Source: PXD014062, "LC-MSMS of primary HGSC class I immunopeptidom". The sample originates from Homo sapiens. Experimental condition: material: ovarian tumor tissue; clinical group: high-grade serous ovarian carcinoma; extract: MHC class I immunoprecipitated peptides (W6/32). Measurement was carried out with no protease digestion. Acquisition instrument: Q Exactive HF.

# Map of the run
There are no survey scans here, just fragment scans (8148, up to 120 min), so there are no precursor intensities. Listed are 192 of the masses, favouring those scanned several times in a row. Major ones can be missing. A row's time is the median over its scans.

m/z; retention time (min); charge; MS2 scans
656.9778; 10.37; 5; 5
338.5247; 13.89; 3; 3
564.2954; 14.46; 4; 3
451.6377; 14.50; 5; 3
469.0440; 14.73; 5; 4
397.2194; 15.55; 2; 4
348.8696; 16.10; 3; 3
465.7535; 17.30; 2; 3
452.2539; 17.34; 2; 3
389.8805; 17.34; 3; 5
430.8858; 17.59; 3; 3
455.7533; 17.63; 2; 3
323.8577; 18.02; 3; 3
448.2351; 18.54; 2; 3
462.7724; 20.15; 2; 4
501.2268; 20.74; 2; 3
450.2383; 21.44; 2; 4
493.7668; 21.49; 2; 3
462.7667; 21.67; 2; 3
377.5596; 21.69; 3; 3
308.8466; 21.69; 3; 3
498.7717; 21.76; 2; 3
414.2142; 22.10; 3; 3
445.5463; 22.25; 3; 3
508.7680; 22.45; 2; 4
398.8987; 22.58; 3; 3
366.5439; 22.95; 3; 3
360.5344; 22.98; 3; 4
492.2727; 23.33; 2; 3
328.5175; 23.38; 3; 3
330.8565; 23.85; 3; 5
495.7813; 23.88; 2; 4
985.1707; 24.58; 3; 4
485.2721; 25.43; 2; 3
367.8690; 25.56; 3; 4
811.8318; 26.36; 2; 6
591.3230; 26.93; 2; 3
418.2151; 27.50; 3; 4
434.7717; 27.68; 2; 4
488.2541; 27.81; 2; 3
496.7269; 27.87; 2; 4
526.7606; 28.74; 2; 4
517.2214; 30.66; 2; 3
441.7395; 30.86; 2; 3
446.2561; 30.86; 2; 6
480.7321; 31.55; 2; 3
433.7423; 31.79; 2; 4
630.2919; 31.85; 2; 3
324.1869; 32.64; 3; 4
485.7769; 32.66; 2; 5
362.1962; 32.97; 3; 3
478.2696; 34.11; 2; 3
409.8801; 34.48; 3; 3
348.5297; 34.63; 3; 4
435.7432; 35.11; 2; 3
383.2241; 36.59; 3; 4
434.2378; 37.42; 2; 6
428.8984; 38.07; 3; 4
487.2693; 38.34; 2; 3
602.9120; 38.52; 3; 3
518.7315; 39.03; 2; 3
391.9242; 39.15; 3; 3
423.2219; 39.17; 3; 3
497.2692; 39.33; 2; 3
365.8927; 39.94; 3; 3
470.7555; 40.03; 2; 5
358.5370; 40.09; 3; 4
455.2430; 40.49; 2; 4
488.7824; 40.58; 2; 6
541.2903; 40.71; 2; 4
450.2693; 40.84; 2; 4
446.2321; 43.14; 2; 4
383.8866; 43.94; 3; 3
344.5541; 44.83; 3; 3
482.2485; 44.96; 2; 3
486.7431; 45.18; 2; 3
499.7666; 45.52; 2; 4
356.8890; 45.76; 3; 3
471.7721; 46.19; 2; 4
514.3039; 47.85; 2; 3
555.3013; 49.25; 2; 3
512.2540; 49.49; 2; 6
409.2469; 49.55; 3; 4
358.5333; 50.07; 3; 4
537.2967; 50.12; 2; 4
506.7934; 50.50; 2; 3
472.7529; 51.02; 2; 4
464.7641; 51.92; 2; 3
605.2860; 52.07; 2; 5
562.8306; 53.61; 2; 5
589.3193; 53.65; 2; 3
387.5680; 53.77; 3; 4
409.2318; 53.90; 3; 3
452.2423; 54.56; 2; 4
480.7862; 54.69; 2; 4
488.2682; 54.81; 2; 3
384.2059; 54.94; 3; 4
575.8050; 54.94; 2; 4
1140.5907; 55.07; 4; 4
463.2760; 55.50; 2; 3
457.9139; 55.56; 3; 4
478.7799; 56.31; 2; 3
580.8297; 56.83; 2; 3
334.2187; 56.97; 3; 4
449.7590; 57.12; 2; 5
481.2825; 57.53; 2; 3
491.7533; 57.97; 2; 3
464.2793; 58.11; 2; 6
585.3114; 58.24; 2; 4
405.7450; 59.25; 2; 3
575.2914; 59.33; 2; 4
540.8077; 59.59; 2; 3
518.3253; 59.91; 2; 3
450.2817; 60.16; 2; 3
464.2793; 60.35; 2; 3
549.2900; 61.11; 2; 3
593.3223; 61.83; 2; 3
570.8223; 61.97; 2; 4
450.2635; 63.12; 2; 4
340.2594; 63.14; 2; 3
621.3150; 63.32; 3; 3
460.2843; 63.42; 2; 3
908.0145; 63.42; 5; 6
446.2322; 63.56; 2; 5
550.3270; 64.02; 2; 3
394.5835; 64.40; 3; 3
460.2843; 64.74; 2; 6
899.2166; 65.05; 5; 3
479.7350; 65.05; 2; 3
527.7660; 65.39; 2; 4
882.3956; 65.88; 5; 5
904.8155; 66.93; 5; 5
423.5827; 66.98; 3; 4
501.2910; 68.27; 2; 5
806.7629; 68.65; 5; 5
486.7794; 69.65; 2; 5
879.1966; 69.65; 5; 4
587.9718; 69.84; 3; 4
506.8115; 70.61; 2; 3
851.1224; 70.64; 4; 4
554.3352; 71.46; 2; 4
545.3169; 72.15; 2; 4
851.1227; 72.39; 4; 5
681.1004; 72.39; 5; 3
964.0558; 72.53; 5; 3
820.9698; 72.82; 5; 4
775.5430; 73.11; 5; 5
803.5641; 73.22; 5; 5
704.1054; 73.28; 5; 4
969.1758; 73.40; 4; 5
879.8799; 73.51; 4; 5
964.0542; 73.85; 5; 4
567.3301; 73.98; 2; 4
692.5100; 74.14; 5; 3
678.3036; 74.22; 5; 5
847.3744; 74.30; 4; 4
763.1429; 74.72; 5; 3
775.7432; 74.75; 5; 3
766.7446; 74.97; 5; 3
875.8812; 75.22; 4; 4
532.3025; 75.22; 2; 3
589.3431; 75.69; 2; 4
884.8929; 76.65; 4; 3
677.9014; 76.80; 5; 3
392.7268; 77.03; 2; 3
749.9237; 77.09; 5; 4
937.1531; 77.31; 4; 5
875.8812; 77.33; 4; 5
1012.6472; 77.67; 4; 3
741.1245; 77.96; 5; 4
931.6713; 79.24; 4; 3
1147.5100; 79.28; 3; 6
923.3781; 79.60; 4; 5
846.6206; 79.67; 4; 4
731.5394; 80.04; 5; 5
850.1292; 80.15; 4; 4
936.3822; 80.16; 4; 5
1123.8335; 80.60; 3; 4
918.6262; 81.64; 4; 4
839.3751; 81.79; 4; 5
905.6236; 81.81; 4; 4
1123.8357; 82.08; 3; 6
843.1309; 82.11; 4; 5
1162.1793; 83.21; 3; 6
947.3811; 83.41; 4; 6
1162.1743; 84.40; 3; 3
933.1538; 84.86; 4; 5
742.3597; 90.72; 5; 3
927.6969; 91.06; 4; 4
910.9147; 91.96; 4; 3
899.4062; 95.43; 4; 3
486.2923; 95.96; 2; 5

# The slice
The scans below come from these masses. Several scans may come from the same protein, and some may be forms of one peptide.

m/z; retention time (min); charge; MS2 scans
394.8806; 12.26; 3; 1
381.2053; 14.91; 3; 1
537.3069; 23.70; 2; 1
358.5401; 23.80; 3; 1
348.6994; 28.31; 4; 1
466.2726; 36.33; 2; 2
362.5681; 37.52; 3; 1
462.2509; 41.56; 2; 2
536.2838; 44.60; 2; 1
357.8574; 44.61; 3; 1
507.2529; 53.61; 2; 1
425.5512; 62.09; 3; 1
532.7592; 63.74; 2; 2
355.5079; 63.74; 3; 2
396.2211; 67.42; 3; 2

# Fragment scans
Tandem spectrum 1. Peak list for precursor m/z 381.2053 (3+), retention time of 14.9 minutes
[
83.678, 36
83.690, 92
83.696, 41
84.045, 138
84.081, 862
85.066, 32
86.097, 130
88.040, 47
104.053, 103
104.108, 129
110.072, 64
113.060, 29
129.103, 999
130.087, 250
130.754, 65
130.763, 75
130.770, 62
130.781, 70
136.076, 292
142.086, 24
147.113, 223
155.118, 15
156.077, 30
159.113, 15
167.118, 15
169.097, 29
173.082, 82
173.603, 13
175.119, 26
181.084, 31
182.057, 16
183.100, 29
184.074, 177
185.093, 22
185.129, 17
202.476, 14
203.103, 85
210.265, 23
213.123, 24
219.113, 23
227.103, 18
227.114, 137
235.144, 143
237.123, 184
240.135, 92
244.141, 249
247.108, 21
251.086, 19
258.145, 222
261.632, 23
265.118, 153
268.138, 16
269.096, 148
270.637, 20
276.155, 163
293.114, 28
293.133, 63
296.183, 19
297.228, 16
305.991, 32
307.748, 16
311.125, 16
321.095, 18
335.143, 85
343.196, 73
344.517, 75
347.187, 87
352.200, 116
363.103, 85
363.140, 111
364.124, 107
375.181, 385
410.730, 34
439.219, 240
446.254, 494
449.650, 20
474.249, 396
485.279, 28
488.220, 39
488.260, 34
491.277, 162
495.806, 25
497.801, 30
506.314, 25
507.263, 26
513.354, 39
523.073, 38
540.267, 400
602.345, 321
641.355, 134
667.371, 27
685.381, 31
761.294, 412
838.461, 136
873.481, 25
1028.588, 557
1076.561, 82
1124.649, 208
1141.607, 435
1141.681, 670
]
ID: SRMVKTYEK, 99%
From: Integrin beta-2 (ITGB2, P05107)
Peak annotations:
immonium E-H2O	84.05
immonium K-NH3	84.08
immonium M	104.05
y1-H2O	129.10
y1-NH3	130.09
immonium Y	136.08
y1	147.11
b2-NH3	227.11
b2	244.14
y2-H2O	258.15
y4-H2O++	261.63
y4++	270.64
y2	276.16
b6-H2O++	343.20
a3	347.19
b6++	352.20
b3	375.18
y3	439.22
a4	446.25
b4	474.25
y4	540.27
b5	602.35
b6-H2O	685.38
parent	1141.61

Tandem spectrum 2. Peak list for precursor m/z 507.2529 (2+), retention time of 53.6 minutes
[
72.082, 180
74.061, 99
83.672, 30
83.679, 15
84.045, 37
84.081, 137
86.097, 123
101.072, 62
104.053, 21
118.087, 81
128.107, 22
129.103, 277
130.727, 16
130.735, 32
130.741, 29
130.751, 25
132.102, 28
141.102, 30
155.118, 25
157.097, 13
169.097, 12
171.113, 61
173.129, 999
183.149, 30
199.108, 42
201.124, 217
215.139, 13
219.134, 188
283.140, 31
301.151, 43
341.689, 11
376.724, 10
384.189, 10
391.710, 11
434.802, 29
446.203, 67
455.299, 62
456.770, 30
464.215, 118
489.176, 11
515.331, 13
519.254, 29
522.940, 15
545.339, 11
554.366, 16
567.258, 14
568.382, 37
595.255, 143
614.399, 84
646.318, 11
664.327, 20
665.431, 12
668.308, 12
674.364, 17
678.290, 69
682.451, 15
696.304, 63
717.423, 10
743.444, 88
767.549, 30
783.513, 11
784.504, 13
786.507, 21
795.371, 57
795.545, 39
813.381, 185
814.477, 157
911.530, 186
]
ID: TVGDKYMTV, 65% or something unlisted, 35%
From: Guanylate cyclase soluble subunit beta-1 (GUCY1B1, Q02153), if the peptide is right
Peak annotations:
immonium V	72.08
a1	74.06
immonium K-NH3	84.08
immonium M	104.05
y1	118.09
int(VG-CO)	129.10
int(VG)	157.10
a2	173.13
b2	201.12
y2	219.13
int(GDK)	301.15
int(GDKY)	464.22
b6-H2O	646.32
b6	664.33
b7	795.37
y7	813.38

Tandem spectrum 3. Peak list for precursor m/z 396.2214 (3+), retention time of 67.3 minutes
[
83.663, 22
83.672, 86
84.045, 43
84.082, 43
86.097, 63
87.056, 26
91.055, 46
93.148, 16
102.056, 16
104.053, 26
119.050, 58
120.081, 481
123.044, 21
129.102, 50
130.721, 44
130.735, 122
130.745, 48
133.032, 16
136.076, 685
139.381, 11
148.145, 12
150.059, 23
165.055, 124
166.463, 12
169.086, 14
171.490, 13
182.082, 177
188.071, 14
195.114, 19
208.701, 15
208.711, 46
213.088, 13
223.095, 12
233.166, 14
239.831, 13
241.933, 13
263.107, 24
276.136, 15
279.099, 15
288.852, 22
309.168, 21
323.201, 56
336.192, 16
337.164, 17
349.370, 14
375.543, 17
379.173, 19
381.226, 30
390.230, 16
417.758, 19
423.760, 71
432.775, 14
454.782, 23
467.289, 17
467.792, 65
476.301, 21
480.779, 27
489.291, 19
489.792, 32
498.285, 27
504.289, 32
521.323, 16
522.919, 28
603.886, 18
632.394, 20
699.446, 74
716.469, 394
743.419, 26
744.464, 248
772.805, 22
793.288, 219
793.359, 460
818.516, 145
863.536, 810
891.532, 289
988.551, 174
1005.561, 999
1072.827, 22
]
ID: RRKFGVFNY, 95%
From: MYND-type zinc finger-containing chromatin reader ZMYND8 (ZMYND8, Q9ULU4)
Peak annotations:
immonium K-NH3	84.08
immonium N	87.06
immonium F	120.08
immonium Y	136.08
y1	182.08
y2-NH3	279.10
b5++	323.20
int(RKFG)	489.29
a6	716.47
b6	744.46
a7	863.54
b7	891.53
b8-NH3	988.55

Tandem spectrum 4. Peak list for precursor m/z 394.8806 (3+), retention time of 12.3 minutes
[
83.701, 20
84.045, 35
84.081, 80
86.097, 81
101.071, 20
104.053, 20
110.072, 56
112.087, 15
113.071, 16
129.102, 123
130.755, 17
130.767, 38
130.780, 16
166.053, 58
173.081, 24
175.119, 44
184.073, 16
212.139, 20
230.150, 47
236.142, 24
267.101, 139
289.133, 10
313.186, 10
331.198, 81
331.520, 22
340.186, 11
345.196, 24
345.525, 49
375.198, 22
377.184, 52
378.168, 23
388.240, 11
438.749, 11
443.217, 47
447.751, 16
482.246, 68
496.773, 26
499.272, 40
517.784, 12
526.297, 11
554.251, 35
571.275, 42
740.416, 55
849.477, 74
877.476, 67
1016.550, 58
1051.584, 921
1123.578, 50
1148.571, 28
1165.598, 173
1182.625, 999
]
ID: RRGEIQHRM, 90%
From: DNA replication licensing factor MCM5 (MCM5, P33992)
Peak annotations:
immonium E-H2O	84.05
immonium L/I	86.10
immonium Q	101.07
immonium M	104.05
immonium H	110.07
immonium R-NH3	112.09
y2-NH3	289.13
y3	443.22
b4-NH3	482.25
b4	499.27
y4-NH3	554.25
y4	571.28
b6	740.42
a7	849.48
b7	877.48
b8-NH3	1016.55
parent	1182.63

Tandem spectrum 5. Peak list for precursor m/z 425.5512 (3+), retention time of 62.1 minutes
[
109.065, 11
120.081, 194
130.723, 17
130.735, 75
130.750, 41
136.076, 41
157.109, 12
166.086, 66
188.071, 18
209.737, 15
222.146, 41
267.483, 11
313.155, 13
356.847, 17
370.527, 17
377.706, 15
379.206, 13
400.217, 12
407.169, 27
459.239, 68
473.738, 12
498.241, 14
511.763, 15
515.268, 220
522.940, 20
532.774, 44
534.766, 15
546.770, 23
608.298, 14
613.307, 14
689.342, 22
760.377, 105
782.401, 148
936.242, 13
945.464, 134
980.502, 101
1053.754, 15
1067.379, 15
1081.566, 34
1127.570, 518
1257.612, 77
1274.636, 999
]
ID: RRSDAGRYFF, 99%
From: Sialic acid-binding Ig-like lectin 9 (SIGLEC9, Q9Y336)
Peak annotations:
immonium F	120.08
immonium Y	136.08
b2++	157.11
y1	166.09
y2	313.16
b7++	400.22
b4-NH3	498.24
b4	515.27
b9-NH3++	546.77
y5	689.34
y6	760.38
b7-NH3	782.40
b8-NH3	945.46
parent	1274.64

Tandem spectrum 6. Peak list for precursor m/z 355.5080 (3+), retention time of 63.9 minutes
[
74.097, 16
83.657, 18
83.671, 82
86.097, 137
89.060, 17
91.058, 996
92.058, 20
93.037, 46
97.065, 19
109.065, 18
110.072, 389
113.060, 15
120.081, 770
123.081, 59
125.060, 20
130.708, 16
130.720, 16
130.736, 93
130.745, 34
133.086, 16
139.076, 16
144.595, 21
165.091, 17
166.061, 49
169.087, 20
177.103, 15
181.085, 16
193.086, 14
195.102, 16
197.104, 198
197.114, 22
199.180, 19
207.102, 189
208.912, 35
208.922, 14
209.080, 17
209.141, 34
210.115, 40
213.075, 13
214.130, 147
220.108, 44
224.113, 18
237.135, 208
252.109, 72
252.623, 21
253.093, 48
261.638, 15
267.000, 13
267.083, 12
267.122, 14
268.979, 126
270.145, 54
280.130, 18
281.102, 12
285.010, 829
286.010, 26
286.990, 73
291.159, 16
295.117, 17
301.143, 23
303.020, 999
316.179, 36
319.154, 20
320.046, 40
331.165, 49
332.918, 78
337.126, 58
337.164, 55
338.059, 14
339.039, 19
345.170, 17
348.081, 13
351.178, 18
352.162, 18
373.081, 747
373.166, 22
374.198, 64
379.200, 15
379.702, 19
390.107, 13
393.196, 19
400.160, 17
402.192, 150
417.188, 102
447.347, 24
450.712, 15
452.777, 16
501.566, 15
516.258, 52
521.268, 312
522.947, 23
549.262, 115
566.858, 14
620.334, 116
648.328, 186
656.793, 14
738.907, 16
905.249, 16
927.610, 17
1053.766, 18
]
ID: GRMGFVHNF, 99%
From: RAS guanyl-releasing protein 2 (RASGRP2, Q7LDG7)
Peak annotations:
immonium H	110.07
immonium F	120.08
b4-NH3++	193.09
b2-NH3	197.10
b2	214.13
y2	280.13
b3	345.17
int(VHN)	351.18
y6-NH3++	352.16
a4	374.20
b7++	393.20
y3-NH3	400.16
b4	402.19
y3	417.19
y4	516.26
a5	521.27
b5	549.26
a6	620.33
b6	648.33

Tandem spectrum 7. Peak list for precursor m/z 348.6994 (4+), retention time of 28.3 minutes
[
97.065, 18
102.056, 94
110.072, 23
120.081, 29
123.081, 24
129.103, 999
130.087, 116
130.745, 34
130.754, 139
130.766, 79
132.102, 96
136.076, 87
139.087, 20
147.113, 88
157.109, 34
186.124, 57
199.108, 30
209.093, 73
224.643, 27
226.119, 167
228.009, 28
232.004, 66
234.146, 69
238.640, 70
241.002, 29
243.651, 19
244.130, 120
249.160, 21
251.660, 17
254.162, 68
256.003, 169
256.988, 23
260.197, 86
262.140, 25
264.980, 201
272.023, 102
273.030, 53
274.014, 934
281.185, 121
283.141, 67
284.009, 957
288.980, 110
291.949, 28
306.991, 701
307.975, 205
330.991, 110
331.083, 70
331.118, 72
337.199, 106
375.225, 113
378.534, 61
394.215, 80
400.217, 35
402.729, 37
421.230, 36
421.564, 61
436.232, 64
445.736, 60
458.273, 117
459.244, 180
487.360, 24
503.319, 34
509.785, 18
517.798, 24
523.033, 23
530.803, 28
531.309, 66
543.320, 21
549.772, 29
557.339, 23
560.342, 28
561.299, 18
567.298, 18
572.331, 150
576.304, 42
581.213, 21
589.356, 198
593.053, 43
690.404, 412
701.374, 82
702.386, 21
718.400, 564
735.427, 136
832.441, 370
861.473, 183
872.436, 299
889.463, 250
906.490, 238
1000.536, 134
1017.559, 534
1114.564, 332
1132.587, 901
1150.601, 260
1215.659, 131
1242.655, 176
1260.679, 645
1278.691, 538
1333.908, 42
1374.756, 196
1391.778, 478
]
ID: RRYLENGKDKL, 99%
From: HLA class I histocompatibility antigen, B alpha chain (HLA-B, P01889)
Peak annotations:
immonium E	102.06
y1	132.10
immonium Y	136.08
b2++	157.11
b3++	238.64
y4-NH3++	243.65
y2	260.20
y3	375.23
b7-H2O++	436.23
b3-NH3	459.24
y4	503.32
y5-NH3	543.32
y5	560.34
b4-NH3	572.33
b4	589.36
a5	690.40
b5-NH3	701.37
b5	718.40
b6	832.44
a7	861.47
b7-NH3	872.44
b7	889.46
b8-NH3	1000.54
b8	1017.56
b9	1132.59
b10	1260.68
parent	1391.78

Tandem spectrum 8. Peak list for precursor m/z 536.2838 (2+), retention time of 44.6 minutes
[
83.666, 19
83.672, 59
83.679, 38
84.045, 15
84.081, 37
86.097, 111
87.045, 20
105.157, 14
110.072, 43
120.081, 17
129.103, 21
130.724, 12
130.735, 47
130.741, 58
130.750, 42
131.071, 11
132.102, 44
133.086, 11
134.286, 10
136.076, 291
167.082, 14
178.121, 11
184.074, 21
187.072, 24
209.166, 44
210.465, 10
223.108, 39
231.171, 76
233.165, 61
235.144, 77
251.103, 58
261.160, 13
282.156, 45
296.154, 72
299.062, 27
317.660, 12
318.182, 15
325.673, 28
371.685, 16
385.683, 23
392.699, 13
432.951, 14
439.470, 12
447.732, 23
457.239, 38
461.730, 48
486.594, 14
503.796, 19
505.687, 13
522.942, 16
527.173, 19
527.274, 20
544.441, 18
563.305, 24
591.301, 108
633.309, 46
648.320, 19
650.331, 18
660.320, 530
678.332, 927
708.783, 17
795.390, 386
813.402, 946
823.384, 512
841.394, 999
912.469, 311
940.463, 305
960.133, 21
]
ID: APREHSYVL, 90%
From: Zinc finger protein 185 (ZNF185, O15231)
Peak annotations:
immonium E-H2O	84.05
immonium L/I	86.10
immonium H	110.07
y1	132.10
immonium Y	136.08
int(SY-CO)	223.11
y2	231.17
int(SY)	251.10
b5++	296.15
b8-H2O++	461.73
parent-H2O++	527.27
a5	563.31
b5	591.30
b6-H2O	660.32
b6	678.33
a7	813.40
b7-H2O	823.38
b7	841.39
a8	912.47
b8	940.46

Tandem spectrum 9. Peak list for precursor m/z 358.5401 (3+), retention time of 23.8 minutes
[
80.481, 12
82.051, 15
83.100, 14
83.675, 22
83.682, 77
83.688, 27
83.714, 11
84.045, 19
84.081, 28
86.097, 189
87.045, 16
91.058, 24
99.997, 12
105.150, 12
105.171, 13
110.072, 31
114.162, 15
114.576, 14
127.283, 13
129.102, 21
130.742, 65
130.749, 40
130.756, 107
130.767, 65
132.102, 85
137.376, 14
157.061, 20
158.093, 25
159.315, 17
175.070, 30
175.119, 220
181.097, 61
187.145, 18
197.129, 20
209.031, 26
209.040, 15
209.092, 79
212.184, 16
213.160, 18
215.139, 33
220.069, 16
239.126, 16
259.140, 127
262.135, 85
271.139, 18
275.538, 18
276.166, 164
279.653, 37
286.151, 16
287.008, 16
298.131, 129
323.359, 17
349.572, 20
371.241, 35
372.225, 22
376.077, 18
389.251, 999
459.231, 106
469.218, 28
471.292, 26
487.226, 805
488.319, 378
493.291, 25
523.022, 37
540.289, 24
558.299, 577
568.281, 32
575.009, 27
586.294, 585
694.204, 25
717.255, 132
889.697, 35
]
ID: ERSNVVITR, 99%
From: Kinectin (KTN1, Q86UP2)
Peak annotations:
immonium E-H2O	84.05
immonium L/I	86.10
y1-NH3	158.09
y1	175.12
int(IT-CO)	187.15
int(IT-H2O)	197.13
int(VI)	213.16
int(IT)	215.14
y2-NH3	259.14
y2	276.17
b2	286.15
y3-H2O	371.24
y3-NH3	372.23
y3	389.25
a4	459.23
b4-H2O	469.22
y4-NH3	471.29
b4	487.23
y4	488.32
a5	558.30
b5-H2O	568.28
b5	586.29

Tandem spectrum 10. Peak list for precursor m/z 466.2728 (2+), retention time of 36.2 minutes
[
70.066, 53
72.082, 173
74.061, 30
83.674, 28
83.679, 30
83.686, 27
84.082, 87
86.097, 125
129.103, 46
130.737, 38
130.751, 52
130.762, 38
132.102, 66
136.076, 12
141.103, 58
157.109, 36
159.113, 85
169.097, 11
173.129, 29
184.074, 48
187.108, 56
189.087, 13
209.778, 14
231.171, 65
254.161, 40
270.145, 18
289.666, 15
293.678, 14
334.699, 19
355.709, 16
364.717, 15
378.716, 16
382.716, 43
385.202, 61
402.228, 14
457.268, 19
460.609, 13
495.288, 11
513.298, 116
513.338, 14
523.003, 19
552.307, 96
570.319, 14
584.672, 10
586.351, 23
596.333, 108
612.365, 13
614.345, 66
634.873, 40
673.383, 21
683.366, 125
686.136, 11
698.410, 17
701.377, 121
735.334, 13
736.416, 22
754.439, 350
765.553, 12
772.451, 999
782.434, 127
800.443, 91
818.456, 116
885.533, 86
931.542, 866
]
ID: unknown

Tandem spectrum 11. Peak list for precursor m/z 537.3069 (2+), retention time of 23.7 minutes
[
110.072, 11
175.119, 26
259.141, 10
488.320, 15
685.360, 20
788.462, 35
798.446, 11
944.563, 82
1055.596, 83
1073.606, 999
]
ID: ERSNVVITR, 99%
From: Kinectin (KTN1, Q86UP2)
Peak annotations:
y1	175.12
y2-NH3	259.14
y4	488.32
b6	685.36
y7	788.46
b7	798.45
y8	944.56
parent	1073.61

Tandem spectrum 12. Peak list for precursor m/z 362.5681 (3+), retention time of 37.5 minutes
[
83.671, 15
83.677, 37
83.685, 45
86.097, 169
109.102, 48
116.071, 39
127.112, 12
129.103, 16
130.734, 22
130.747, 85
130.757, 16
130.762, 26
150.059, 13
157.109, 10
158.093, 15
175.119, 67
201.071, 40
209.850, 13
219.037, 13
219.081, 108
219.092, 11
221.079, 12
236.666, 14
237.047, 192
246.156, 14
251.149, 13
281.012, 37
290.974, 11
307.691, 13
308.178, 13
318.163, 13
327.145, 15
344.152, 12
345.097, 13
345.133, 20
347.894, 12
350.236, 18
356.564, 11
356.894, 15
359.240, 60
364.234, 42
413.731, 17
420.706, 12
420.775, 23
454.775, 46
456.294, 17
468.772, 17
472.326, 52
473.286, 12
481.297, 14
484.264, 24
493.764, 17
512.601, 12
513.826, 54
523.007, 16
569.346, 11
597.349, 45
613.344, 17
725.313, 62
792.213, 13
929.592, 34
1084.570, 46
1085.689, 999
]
ID: RRTSLILAR, 99%
From: Necdin (NDN, Q99608)
Peak annotations:
immonium L/I	86.10
b2++	157.11
y1-NH3	158.09
y1	175.12
y4++	236.67
y2	246.16
b4++	251.15
b5++	307.69
parent-H2O+++	356.56
parent-NH3+++	356.89
y3	359.24
b6++	364.23
b7++	420.78
b8++	456.29
y4	472.33
b4-NH3	484.26
b5-NH3	597.35
y8	929.59
parent	1085.69

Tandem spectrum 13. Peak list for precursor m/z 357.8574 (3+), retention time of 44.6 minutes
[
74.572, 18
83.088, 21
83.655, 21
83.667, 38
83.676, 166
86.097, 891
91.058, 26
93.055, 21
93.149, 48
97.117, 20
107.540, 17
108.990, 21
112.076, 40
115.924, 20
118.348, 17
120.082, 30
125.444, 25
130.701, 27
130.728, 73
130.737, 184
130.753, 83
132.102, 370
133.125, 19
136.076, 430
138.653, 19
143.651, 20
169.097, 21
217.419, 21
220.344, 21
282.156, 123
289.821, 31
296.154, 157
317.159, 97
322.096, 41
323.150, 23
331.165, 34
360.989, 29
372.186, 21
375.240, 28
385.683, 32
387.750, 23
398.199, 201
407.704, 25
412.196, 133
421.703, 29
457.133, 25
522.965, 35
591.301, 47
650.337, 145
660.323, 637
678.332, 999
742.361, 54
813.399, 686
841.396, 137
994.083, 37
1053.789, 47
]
Same neutral mass as scan 8, in a different charge state and at about the same time. Recurring here: that scan's b5, b5++, b6, b7 and y1.
ID: APREHSYVL, 99%
From: Zinc finger protein 185 (ZNF185, O15231)
Peak annotations:
immonium L/I	86.10
y1	132.10
immonium Y	136.08
b2	169.10
b5++	296.15
b7-H2O++	412.20
b5	591.30
a6	650.34
b6-H2O	660.32
b6	678.33
a7	813.40
b7	841.40

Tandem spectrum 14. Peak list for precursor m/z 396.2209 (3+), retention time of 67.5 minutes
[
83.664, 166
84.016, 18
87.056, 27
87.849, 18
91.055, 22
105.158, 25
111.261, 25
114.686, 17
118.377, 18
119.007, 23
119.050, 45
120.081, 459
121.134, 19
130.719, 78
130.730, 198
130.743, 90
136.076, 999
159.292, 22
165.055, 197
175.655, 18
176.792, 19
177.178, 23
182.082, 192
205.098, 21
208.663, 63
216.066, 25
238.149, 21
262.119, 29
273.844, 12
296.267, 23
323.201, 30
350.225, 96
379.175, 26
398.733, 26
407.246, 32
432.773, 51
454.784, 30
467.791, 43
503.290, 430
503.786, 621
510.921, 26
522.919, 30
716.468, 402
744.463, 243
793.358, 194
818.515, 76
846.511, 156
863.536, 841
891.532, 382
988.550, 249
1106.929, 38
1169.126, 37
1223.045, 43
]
Same precursor as scan 3 and at about the same time. The peaks in common include that scan's b5++, b6, b7 and y1.
ID: RRKFGVFNY, 99%
From: MYND-type zinc finger-containing chromatin reader ZMYND8 (ZMYND8, Q9ULU4)
Peak annotations:
immonium N	87.06
immonium F	120.08
immonium Y	136.08
y1	182.08
int(FG)	205.10
int(FN)	262.12
b5++	323.20
b8++	503.29
a6	716.47
b6	744.46
a7	863.54
b7	891.53
b8-NH3	988.55

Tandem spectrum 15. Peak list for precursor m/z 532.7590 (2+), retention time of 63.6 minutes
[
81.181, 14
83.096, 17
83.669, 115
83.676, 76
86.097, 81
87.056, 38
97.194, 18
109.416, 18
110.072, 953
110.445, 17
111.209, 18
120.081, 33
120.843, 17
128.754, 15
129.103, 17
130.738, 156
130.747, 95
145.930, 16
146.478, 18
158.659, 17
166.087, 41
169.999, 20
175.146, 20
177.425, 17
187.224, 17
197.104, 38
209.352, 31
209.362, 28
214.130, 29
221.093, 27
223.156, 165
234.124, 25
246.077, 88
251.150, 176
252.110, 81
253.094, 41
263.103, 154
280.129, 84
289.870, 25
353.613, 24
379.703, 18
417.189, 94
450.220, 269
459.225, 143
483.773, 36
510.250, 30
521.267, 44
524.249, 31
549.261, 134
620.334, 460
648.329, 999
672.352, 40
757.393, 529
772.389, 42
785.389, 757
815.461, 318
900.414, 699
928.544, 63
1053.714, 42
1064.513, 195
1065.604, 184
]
The same neutral mass as scan 6, at another charge and at about the same time. Recurring here: scan 6's b2, b5, b6, y2 and y3.
ID: GRMGFVHNF, 99%
From: RAS guanyl-releasing protein 2 (RASGRP2, Q7LDG7)
Peak annotations:
immonium N	87.06
immonium H	110.07
immonium F	120.08
y1	166.09
b2-NH3	197.10
b2	214.13
int(HN)	252.11
y2-NH3	263.10
y2	280.13
y3	417.19
b8++	450.22
a5	521.27
parent-NH3++	524.25
b5	549.26
a6	620.33
b6	648.33
a7	757.39
b7	785.39
parent	1064.51

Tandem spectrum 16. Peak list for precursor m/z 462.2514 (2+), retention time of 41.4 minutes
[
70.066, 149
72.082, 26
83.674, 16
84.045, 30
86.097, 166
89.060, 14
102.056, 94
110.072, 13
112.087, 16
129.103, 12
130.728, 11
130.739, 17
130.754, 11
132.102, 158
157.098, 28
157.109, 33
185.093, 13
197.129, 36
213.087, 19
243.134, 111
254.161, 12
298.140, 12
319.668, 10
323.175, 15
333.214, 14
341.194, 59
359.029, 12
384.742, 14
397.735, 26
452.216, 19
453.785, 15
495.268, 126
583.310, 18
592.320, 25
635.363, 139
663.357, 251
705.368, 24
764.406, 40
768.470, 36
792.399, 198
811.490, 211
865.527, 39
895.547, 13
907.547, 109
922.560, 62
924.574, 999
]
ID: RPSPEPQI, 40% or RPGPSPEAL, 15% or PRSPQPEL, 10% or RPGPSPAEL, 5% or something unlisted, 30%
Peak annotations (best match):
immonium P	70.07
immonium E-H2O	84.05
immonium L/I	86.10
immonium E	102.06
immonium R-NH3	112.09
y1	132.10
y2-NH3	243.13
b2	254.16
b3	341.19
int(PEPQ)	452.22
y5	583.31
a7	764.41
b7	792.40

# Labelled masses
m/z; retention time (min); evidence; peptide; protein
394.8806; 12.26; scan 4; RRGEIQHRM; MCM5
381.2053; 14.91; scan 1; SRMVKTYEK; ITGB2
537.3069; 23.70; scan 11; ERSNVVITR; KTN1
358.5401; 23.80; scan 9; ERSNVVITR; KTN1
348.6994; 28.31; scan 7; RRYLENGKDKL; HLA-B
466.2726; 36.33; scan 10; unlabelled; -
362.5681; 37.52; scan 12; RRTSLILAR; NDN
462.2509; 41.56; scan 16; RPSPEPQI (only a guess); -
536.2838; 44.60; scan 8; APREHSYVL; ZNF185
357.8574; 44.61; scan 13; APREHSYVL; ZNF185
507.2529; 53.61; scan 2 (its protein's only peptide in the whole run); TVGDKYMTV (uncertain); GUCY1B1, if the peptide is right (rests on one peptide)
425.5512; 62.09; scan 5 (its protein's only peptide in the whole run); RRSDAGRYFF; SIGLEC9 (rests on one peptide)
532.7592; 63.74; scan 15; GRMGFVHNF; RASGRP2
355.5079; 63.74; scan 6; GRMGFVHNF; RASGRP2
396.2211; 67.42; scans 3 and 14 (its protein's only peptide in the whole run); RRKFGVFNY; ZMYND8 (rests on one peptide)